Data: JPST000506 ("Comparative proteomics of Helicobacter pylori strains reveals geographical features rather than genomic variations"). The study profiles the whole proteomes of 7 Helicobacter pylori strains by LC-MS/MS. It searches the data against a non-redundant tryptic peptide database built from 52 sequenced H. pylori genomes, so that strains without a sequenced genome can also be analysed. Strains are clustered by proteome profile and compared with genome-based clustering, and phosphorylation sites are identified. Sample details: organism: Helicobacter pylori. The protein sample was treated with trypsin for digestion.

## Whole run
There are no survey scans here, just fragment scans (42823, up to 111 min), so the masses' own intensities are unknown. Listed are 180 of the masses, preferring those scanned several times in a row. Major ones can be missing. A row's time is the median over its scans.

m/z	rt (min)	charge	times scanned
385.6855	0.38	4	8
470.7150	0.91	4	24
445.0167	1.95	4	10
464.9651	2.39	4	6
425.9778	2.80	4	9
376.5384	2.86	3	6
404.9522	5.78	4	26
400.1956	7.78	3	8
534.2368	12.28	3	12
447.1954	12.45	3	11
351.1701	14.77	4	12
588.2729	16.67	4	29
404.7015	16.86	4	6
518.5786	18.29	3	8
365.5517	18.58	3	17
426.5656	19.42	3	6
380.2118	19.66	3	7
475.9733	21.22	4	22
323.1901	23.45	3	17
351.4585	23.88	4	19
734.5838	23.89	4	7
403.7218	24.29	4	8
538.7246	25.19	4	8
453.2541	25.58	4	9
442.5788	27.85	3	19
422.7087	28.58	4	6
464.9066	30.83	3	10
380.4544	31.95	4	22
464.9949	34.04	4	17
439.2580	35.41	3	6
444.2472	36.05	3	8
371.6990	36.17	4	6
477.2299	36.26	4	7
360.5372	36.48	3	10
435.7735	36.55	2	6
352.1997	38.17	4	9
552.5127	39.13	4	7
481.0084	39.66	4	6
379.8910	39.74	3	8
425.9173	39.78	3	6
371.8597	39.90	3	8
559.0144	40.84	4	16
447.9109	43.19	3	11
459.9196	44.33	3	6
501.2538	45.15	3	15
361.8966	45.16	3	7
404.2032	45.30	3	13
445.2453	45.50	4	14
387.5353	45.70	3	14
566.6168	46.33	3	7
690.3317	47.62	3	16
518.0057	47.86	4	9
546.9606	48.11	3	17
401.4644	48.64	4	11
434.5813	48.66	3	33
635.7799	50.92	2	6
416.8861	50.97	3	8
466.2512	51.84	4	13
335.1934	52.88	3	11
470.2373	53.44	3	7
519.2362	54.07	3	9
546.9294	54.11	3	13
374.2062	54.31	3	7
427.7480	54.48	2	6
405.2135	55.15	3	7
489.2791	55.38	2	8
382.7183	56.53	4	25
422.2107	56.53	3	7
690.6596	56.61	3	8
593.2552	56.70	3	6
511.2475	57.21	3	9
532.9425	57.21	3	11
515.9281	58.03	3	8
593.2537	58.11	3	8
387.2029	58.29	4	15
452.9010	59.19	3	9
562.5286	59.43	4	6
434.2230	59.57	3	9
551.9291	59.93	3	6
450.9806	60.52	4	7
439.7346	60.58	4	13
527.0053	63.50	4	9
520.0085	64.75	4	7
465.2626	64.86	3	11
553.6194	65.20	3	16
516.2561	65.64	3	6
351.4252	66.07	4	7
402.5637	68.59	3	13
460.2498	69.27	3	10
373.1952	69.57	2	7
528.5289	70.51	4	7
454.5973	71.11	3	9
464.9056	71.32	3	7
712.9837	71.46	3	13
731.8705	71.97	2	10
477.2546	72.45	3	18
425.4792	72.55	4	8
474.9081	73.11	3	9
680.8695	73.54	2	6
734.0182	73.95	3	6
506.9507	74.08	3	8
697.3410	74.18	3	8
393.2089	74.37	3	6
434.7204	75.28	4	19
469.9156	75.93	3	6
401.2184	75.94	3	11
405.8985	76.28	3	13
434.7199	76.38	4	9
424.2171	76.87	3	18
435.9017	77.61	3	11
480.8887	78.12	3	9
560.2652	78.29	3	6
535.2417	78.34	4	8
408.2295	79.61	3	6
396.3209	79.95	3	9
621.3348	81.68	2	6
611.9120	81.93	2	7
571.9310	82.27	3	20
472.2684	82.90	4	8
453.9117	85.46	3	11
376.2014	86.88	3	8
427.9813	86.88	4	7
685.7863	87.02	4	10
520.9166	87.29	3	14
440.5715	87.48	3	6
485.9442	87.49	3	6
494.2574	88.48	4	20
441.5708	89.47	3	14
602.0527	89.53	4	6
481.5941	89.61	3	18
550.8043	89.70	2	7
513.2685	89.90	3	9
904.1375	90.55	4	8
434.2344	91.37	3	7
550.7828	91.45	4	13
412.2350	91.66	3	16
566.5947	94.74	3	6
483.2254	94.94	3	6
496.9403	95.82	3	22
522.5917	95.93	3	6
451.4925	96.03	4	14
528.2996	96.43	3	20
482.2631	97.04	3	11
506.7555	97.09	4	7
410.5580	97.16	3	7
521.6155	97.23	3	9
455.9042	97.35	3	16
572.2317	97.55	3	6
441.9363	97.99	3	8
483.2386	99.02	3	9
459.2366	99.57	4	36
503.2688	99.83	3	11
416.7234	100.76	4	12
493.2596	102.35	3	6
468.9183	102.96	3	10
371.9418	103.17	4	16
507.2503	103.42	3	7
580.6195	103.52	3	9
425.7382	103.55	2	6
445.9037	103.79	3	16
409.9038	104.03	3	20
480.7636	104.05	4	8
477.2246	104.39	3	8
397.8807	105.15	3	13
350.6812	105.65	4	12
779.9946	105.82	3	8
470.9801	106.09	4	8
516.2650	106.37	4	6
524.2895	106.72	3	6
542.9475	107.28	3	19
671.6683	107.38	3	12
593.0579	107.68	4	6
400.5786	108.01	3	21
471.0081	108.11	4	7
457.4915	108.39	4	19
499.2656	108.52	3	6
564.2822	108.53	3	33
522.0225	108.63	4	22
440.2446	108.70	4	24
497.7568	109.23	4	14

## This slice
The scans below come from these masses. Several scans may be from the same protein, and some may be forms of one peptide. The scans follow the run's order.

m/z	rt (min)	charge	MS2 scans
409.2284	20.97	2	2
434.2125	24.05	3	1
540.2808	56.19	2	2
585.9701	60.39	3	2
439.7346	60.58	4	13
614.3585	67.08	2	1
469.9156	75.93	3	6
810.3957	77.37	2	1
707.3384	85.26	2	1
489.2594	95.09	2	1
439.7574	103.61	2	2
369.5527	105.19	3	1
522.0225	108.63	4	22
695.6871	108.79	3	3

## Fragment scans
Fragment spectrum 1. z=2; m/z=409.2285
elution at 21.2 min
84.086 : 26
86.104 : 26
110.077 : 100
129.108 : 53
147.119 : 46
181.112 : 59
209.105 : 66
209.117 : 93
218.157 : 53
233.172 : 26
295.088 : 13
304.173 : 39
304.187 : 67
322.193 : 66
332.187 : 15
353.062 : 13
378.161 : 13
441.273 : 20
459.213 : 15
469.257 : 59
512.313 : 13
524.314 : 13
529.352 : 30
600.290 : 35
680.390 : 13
Proposed sequence: HAIFMAK (98%)
Protein: a variant or close relative of L-glutamate gamma-semialdehyde dehydrogenase (F7218_02085, A0A7K1NZN3)
Assignments: 181.11: a2; 209.11: b2; 304.17: b3-H2O; 322.19: b3; 332.19: y6-NH3++; 469.26: b4; 600.29: b5; 680.39: y6

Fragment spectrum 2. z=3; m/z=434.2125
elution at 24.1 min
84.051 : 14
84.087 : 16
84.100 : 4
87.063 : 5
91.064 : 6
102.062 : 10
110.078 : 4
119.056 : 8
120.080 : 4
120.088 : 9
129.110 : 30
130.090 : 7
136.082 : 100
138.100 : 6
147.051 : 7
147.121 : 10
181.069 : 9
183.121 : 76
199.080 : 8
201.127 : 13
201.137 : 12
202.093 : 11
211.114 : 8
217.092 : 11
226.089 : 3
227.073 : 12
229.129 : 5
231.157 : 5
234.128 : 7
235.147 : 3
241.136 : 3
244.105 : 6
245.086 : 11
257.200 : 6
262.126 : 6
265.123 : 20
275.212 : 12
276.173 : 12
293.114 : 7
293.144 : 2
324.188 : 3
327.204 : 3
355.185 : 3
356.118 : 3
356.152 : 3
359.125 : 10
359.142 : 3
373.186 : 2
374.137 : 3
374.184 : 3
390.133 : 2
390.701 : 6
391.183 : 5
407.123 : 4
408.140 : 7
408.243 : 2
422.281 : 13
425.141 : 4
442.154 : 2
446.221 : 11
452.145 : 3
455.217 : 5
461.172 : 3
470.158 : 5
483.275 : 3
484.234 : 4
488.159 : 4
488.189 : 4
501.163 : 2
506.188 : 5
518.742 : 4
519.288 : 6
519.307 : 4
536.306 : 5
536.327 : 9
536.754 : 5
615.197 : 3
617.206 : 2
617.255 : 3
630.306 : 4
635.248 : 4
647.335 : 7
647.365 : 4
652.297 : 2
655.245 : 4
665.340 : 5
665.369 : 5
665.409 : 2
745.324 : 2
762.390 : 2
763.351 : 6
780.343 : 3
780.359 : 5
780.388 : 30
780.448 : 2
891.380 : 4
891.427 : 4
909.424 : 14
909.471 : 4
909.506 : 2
Proposed sequence: EVYEDENFKK (99%)
Protein: L-glutamate gamma-semialdehyde dehydrogenase (F7218_02085, A0A7K1NZN3)
Assignments: 120.08: immonium F; 201.13: a2; 257.20: y2-H2O; 275.21: y2; 324.19: y5-H2O++; 390.70: y6++; 422.28: y3; 446.22: y7-H2O++; 455.22: y7++; 519.29: y4-NH3; 536.33: y4; 536.75: y8++; 647.37: y5-H2O; 665.37: y5; 762.39: y6-H2O; 763.35: y6-NH3; 780.39: y6; 891.43: y7-H2O; 909.42: y7

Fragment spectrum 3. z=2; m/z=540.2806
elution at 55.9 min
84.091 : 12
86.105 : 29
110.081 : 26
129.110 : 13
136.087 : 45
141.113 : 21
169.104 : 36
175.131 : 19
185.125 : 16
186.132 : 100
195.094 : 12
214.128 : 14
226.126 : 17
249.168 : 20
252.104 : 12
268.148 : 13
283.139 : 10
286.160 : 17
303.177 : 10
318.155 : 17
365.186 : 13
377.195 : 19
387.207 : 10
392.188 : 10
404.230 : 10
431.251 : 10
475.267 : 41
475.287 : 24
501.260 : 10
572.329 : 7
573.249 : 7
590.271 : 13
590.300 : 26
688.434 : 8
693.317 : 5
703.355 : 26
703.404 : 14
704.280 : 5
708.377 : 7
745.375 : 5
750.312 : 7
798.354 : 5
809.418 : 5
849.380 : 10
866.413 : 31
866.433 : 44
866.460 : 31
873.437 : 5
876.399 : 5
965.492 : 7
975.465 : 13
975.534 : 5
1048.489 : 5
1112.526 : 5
Proposed sequence: NVYLN[Deamidated]ATQR (99%)
Protein: Pantothenate synthetase (panC, P56061)
Assignments: 303.18: y2; 404.23: y3; 475.27: y4; 590.30: y5; 866.43: y7; 965.49: y8

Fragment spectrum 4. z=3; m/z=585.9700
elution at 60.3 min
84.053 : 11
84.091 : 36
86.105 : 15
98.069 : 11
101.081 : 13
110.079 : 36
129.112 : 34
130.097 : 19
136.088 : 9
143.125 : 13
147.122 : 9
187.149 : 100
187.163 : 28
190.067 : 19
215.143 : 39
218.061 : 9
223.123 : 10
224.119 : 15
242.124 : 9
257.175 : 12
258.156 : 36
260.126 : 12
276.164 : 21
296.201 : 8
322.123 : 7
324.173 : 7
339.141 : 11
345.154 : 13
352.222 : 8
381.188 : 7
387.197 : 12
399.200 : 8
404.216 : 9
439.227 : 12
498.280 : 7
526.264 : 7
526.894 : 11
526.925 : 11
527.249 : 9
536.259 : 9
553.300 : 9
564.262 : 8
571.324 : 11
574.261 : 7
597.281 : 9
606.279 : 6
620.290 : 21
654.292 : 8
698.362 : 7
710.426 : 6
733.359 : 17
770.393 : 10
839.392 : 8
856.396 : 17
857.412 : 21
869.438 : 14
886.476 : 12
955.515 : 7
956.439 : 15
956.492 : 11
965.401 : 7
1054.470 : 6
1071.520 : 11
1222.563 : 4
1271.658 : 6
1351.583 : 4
Proposed sequence: KLQDSISNHLSEQEK (90%)
Protein: L-glutamate gamma-semialdehyde dehydrogenase (F7218_02085, A0A7K1NZN3)
Assignments: 404.22: y3; 527.25: y9-H2O++; 536.26: y9++; 620.29: y5; 733.36: y6; 869.44: b8-NH3; 886.48: b8; 1054.47: y9-NH3; 1071.52: y9

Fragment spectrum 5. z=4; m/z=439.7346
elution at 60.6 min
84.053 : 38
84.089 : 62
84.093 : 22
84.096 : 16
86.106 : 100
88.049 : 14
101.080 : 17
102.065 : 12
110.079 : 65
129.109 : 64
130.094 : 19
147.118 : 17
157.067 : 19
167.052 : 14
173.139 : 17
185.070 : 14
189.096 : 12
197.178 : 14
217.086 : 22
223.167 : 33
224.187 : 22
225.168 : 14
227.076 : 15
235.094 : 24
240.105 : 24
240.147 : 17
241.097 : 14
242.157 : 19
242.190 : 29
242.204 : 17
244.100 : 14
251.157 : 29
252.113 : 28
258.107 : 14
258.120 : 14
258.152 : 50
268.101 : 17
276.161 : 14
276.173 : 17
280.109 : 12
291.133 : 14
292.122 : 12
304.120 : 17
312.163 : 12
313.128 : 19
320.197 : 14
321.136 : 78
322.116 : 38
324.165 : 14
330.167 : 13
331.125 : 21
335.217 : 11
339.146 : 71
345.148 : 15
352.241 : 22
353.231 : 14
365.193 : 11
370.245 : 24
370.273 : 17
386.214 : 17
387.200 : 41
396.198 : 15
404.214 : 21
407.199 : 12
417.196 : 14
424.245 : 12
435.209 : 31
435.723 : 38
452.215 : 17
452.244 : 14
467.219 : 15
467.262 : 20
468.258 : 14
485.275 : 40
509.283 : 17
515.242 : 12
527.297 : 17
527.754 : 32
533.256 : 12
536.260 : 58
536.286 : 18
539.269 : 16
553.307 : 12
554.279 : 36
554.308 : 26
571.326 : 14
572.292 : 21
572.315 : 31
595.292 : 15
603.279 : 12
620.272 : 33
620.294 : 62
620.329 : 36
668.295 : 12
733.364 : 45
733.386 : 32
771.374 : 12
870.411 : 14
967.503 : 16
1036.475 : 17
The same neutral mass as scan 4, in a different charge state and at about the same time. The peaks in common include that scan's y3, y5, y6 and y9++.
Proposed sequence: KLQDSISNHLSEQEK (99%)
Protein: L-glutamate gamma-semialdehyde dehydrogenase (F7218_02085, A0A7K1NZN3)
Assignments: 242.19: b2; 276.16: y2; 352.24: b3-H2O; 370.25: b3; 404.21: y3; 435.72: y7++; 467.26: b4-H2O; 485.28: b4; 515.24: y4-H2O; 527.75: y9-NH3++; 533.26: y4; 536.26: y9++; 572.32: b5; 620.29: y5; 733.36: y6

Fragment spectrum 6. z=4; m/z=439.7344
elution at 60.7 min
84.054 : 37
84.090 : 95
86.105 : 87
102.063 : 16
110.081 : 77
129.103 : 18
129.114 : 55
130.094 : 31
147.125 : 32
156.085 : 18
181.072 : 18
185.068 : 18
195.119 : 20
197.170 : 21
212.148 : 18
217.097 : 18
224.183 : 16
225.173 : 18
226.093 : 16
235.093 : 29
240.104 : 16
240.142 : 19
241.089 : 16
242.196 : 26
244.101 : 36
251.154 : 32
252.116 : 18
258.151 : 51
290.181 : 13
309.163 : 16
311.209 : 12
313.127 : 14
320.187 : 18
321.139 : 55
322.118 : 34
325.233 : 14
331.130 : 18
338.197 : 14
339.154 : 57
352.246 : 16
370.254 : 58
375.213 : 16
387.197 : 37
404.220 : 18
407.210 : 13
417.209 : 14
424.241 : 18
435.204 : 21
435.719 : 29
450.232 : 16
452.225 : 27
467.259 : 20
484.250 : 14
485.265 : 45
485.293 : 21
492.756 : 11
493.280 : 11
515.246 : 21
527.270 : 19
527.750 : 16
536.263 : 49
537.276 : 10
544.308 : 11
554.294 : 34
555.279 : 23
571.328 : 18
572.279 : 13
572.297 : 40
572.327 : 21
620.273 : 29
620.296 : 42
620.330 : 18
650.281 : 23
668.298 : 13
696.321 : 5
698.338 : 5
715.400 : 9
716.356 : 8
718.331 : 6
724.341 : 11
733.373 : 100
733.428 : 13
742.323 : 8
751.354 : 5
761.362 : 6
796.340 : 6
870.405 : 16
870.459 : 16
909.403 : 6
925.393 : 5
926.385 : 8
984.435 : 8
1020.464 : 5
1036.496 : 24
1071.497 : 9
Same precursor as scan 5 and at about the same time. The peaks in common include scan 5's b4, y3, y5, y6, y7++ and y9++.
Proposed sequence: KLQDSISNHLSEQEK (99%)
Protein: L-glutamate gamma-semialdehyde dehydrogenase (F7218_02085, A0A7K1NZN3)
Assignments: 129.10: y1-H2O; 404.22: y3; 435.72: y7++; 452.23: internal ISNH; 467.26: b4-H2O; 485.27: b4; 515.25: y4-H2O; 527.75: y9-NH3++; 536.26: y9++; 537.28: b14+++; 544.31: a5; 554.29: b5-H2O; 555.28: b5-NH3; 572.30: b5; 620.30: y5; 716.36: y6-NH3; 733.37: y6; 1071.50: y9

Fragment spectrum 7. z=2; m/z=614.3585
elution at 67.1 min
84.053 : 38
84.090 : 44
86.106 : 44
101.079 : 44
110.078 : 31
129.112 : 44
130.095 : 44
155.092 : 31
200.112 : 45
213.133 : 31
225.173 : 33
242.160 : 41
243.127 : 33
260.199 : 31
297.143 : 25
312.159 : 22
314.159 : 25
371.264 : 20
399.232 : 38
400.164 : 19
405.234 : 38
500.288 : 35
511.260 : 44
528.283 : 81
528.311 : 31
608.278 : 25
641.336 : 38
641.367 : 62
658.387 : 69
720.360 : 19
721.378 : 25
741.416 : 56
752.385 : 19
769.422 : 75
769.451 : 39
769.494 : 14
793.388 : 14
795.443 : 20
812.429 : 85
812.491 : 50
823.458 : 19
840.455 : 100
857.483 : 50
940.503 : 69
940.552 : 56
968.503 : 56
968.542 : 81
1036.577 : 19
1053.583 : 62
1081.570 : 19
Proposed sequence: RLEEIQAQLK (99%)
Protein: ATP synthase subunit b (atpF, Q9ZK77)
Assignments: 129.11: a1; 260.20: y2; 399.23: b3; 500.29: a4; 511.26: b4-NH3; 528.28: b4; 641.37: b5; 752.39: b6-NH3; 769.42: b6; 840.46: b7; 940.50: y8-H2O; 968.50: b8; 1053.58: y9-H2O

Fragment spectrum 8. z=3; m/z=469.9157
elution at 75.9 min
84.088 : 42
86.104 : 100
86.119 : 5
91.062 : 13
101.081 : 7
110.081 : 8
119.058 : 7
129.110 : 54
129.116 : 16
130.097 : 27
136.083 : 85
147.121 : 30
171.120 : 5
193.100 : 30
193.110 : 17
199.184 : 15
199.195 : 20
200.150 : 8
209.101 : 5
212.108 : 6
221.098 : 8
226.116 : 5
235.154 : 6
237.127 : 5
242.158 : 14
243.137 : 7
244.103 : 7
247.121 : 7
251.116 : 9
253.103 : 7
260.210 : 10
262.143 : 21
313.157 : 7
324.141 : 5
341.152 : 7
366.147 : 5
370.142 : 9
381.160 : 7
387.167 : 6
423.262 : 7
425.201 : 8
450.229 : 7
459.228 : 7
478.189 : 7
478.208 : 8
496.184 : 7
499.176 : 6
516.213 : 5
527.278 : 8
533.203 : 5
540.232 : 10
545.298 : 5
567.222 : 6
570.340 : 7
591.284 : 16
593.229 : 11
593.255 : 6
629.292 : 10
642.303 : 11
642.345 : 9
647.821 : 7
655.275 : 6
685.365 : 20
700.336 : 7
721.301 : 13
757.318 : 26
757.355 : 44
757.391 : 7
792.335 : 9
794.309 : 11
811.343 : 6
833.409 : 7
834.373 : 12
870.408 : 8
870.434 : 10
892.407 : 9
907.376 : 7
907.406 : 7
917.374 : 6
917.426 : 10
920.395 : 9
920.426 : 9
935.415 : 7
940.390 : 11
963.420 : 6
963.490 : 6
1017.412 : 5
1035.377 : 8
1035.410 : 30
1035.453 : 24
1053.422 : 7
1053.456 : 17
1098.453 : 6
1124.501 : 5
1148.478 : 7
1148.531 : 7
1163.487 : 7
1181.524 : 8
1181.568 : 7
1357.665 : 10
Proposed sequence: IIGALERDDYDK (90%)
Protein: Chaperone protein ClpB (RGC53_04475, A0AAW8XIA8)
Assignments: 199.18: a2; 262.14: y2; 425.20: y3; 540.23: y4; 591.28: y10++; 647.82: y11++; 811.34: y6; 940.39: y7; 1035.45: y8-H2O; 1124.50: y9; 1181.52: y10

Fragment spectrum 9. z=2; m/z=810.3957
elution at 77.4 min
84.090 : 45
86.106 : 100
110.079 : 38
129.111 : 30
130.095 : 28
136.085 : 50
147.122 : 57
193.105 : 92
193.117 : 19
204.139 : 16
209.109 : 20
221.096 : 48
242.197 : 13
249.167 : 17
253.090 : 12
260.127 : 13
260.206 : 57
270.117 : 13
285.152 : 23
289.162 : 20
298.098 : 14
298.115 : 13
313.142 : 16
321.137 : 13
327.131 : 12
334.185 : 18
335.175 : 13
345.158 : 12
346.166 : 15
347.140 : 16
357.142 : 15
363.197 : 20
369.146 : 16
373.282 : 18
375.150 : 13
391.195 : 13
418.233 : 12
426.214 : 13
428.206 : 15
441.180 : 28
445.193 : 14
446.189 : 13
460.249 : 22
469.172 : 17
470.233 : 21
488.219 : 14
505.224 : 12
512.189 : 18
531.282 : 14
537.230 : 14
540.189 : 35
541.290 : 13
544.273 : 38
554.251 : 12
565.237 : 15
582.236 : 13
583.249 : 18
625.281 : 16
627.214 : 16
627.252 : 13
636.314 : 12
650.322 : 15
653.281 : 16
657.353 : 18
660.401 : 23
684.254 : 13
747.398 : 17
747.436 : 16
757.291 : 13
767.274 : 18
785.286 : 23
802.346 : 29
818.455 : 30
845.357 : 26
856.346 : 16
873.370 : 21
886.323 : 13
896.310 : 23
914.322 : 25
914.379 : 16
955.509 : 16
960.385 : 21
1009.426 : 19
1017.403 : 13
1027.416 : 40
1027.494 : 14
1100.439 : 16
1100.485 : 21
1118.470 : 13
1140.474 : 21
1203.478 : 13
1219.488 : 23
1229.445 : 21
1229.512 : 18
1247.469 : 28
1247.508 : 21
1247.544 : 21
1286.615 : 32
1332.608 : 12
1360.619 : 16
Proposed sequence: GYLGNC[Carbamidomethyl]HASGTEIIK (99%)
Protein: Phosphopentomutase (deoB, A0A7K1P0U7)
Assignments: 373.28: y3; 391.20: b4; 488.22: b5-NH3; 660.40: y6; 747.44: y7; 802.35: b7; 818.46: y8; 856.35: b8-NH3; 873.37: b8; 955.51: y9; 960.39: b9; 1017.40: b10; 1100.44: b11-H2O; 1118.47: b11; 1229.51: b12-H2O; 1247.51: b12; 1286.62: y12; 1332.61: a13; 1360.62: b13

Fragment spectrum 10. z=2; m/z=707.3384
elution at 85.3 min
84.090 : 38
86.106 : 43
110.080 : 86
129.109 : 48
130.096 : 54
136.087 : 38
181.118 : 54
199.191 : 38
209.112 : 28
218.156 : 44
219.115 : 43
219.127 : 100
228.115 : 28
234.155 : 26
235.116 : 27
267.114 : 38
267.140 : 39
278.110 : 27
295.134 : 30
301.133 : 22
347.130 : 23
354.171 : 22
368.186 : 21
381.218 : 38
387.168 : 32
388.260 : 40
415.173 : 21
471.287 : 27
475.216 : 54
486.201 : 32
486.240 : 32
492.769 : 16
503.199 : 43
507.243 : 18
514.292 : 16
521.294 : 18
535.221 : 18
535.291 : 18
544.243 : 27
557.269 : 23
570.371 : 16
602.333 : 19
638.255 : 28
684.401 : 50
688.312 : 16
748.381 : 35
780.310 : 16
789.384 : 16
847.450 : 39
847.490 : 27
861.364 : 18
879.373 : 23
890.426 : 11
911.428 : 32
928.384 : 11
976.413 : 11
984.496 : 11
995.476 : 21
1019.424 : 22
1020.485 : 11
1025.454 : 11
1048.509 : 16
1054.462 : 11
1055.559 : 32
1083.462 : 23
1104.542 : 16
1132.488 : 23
Proposed sequence: YMAHYNVM[Oxidation]GLAK (90%)
Protein: Enoyl-[acyl-carrier-protein] reductase [NADH] FabI (fabI, O24990)
Assignments: 267.11: a2; 388.26: y4; 471.29: y5-CH4SO; 503.20: b4; 535.29: y5; 684.40: y7-CH4SO; 780.31: b6; 861.36: b7-H2O; 879.37: b7; 1048.51: y9; 1055.56: y10-CH4SO

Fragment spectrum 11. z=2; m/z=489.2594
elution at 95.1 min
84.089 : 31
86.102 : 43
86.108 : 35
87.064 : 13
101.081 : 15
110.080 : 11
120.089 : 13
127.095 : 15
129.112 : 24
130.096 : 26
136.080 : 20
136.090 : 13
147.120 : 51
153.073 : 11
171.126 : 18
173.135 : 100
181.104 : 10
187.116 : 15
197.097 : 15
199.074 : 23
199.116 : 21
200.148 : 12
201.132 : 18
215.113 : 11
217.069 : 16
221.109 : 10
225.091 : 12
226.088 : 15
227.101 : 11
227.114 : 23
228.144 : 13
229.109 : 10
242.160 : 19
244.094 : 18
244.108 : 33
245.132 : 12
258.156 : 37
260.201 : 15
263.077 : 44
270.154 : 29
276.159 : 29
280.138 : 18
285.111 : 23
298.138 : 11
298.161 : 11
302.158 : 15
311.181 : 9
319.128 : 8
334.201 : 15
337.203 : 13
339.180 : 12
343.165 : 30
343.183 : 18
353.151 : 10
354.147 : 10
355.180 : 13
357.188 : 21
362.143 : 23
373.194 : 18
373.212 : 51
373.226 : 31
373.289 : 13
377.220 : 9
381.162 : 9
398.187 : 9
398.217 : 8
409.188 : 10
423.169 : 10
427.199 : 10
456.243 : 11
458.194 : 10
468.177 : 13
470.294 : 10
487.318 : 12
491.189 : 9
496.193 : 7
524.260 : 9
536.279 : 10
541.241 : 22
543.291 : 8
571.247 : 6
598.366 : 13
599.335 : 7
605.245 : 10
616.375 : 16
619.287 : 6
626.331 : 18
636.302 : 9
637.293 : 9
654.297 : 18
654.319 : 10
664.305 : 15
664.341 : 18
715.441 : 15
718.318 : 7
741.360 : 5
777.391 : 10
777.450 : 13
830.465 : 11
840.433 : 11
Proposed sequence: M[Oxidation]DVENLIK (90%)
Protein: ATP synthase subunit b (atpF, Q9ZK77)
Assignments: 199.07: b2-CH4SO; 260.20: y2; 263.08: b2; 362.14: b3; 373.29: y3; 491.19: b4; 598.37: y5-H2O; 616.38: y5; 654.32: b6-CH4SO; 715.44: y6; 718.32: b6; 830.47: y7

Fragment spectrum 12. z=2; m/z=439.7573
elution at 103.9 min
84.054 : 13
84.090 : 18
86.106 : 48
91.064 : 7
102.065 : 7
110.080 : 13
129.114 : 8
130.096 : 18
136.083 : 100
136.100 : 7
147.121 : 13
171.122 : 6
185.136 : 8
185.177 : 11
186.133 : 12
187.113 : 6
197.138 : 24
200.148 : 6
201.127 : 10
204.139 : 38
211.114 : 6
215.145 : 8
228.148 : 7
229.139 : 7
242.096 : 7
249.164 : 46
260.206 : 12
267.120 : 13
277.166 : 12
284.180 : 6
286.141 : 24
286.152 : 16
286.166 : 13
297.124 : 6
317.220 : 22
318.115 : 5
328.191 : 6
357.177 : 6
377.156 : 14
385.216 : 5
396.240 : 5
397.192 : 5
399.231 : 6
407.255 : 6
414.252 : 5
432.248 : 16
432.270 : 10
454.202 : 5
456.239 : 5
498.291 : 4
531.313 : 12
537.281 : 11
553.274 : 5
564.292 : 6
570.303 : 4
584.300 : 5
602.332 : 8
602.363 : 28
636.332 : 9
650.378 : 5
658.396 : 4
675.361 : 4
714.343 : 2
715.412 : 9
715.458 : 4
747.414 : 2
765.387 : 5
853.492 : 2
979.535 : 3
Proposed sequence: YLAVDLGK (99%)
Protein: Enoyl-[acyl-carrier-protein] reductase [NADH] FabI (fabI, O24990)
Assignments: 204.14: y2; 249.16: a2; 317.22: y3; 432.25: y4; 531.31: y5; 602.36: y6; 675.36: b6

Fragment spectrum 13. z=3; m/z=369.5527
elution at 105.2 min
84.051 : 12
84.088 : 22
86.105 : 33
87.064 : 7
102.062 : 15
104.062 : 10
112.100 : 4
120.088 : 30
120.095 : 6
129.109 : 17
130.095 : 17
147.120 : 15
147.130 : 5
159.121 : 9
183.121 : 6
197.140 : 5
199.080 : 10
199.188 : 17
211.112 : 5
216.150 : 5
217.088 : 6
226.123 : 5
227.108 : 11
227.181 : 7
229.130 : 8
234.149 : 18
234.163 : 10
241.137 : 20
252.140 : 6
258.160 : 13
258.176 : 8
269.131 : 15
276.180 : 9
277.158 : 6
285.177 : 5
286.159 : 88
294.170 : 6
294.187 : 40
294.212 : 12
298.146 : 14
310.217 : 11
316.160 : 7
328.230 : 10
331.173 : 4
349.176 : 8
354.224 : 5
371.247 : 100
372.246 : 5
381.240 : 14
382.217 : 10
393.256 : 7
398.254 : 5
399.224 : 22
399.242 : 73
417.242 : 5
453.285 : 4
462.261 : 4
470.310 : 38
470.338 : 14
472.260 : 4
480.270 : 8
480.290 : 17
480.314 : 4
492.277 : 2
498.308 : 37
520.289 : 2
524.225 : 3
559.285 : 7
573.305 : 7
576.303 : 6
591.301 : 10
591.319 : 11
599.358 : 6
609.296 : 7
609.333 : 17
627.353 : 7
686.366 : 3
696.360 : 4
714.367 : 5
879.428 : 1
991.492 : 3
Proposed sequence: RELVESVFK (99%)
Protein: ATP synthase subunit b (atpF, Q9ZK77)
Assignments: 258.16: a2; 269.13: b2-NH3; 277.16: y2-NH3; 286.16: b2; 294.19: y2; 371.25: a3; 382.22: b3-NH3; 393.26: y3; 399.24: b3; 472.26: b8-NH3++; 480.29: y4; 498.31: b4; 591.32: y5-H2O; 599.36: a5; 609.33: y5; 627.35: b5

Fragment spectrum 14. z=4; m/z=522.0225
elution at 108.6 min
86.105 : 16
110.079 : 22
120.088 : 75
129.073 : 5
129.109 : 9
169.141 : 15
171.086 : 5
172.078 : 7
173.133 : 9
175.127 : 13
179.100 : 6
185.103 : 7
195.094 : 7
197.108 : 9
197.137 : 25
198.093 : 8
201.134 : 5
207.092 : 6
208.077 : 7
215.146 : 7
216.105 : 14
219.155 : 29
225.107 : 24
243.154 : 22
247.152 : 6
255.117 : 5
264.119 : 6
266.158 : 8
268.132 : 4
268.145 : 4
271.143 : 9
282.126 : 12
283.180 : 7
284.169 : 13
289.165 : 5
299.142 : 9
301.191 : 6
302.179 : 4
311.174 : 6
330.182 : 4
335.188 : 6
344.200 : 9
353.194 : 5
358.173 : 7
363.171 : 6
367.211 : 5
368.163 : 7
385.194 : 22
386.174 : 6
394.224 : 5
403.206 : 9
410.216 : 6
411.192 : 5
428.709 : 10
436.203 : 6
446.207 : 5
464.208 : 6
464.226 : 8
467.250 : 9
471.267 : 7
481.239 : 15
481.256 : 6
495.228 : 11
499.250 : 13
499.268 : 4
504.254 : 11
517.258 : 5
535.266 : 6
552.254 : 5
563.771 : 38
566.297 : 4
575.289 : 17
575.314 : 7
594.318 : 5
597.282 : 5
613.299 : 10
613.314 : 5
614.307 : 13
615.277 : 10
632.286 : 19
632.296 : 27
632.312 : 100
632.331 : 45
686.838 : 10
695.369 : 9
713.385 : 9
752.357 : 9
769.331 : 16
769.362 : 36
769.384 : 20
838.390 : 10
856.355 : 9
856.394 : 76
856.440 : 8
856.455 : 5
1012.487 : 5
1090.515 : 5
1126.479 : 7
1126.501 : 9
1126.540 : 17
Proposed sequence: AGSITSPVFVGGGVSHGATNNR (99%)
Protein: Large ribosomal subunit protein uL4 (rplD, P56032)
Assignments: 289.17: y2; 311.17: b4-H2O; 385.19: y7++; 386.17: y3-NH3; 403.21: y3; 428.71: y8++; 499.25: b6-H2O; 504.25: y4; 517.26: b6; 535.27: y11++; 563.77: y12++; 575.29: y5; 613.30: y13++; 614.31: b7; 615.28: y6-NH3; 632.31: y6; 686.84: y14++; 695.37: b8-H2O; 713.39: b8; 752.36: y7-NH3; 769.36: y7; 838.39: y8-H2O; 856.39: y8; 1012.49: y10; 1126.54: y12

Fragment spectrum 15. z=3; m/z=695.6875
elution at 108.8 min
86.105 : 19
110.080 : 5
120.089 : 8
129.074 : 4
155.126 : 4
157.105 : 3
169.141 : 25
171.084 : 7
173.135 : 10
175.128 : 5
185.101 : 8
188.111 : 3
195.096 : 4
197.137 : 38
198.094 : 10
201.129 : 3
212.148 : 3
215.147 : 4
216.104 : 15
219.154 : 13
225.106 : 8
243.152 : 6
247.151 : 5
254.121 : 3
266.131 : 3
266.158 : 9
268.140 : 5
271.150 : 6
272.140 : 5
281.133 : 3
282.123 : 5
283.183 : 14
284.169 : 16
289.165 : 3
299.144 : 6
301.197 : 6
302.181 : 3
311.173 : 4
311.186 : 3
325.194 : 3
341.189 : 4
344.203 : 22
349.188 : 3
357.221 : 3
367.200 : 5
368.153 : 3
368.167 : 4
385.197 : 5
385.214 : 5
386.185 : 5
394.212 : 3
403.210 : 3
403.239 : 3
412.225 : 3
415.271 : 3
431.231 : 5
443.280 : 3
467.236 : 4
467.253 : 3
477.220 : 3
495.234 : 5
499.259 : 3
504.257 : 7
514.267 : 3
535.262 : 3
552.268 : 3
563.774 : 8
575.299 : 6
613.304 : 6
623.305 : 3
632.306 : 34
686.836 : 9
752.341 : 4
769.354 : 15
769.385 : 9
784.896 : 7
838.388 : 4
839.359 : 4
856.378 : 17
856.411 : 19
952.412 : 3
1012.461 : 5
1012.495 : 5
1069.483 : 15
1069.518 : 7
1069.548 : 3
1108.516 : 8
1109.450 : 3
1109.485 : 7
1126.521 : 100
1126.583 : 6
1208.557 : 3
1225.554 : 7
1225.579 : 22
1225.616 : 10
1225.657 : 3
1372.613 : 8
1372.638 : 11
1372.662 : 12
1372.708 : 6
The same neutral mass as scan 14, at another charge and at about the same time. Shared peaks include scan 14's y6, y8, y10, y11++, y12, y12++, y13++ and y14++.
Proposed sequence: AGSITSPVFVGGGVSHGATNNR (99%)
Protein: Large ribosomal subunit protein uL4 (rplD, P56032)
Assignments: 272.14: y2-NH3; 282.12: internal SHG; 289.17: y2; 311.17: b4-H2O; 385.20: y3-H2O; 386.19: y3-NH3; 403.21: y3; 403.24: internal VFVG; 412.23: b5-H2O; 431.23: internal SPVF; 499.26: b6-H2O; 504.26: y4; 535.26: y11++; 563.77: y12++; 575.30: y5; 613.30: y13++; 632.31: y6; 686.84: y14++; 752.34: y7-NH3; 769.39: y7; 784.90: y16++; 838.39: y8-H2O; 839.36: y8-NH3; 856.41: y8; 1012.50: y10; 1069.52: y11; 1108.52: y12-H2O; 1126.52: y12; 1208.56: y13-NH3; 1225.62: y13; 1372.66: y14

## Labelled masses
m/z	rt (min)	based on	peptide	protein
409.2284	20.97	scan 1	HAIFMAK	a variant or close relative of L-glutamate gamma-semialdehyde dehydrogenase (A0A7K1NZN3)
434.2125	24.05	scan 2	EVYEDENFKK	L-glutamate gamma-semialdehyde dehydrogenase (A0A7K1NZN3)
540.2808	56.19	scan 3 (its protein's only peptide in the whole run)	NVYLN[Deamidated]ATQR	panC (rests on one peptide)
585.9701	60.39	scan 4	KLQDSISNHLSEQEK	L-glutamate gamma-semialdehyde dehydrogenase (A0A7K1NZN3)
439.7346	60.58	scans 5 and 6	KLQDSISNHLSEQEK	L-glutamate gamma-semialdehyde dehydrogenase (A0A7K1NZN3)
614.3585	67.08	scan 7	RLEEIQAQLK	atpF
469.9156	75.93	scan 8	IIGALERDDYDK	Chaperone protein ClpB (A0AAW8XIA8)
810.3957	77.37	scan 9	GYLGNC[Carbamidomethyl]HASGTEIIK	deoB
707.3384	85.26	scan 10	YMAHYNVM[Oxidation]GLAK	fabI
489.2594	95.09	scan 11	M[Oxidation]DVENLIK	atpF
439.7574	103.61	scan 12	YLAVDLGK	fabI
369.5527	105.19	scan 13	RELVESVFK	atpF
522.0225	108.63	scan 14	AGSITSPVFVGGGVSHGATNNR	rplD
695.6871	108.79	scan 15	AGSITSPVFVGGGVSHGATNNR	rplD

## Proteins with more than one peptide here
- Scans 1, 2, 4, 5 and 6: 3 peptides of L-glutamate gamma-semialdehyde dehydrogenase (F7218_02085, A0A7K1NZN3) or of its close relatives.
- Scans 7, 11 and 13: 3 peptides of ATP synthase subunit b (atpF, Q9ZK77). These scans cover residues 65-74, 118-125 and 140-148 of its 171 residues.
- Scans 10 and 12: 2 peptides of Enoyl-[acyl-carrier-protein] reductase [NADH] FabI (fabI, O24990). These scans cover residues 151-162 and 171-178 of its 275 residues.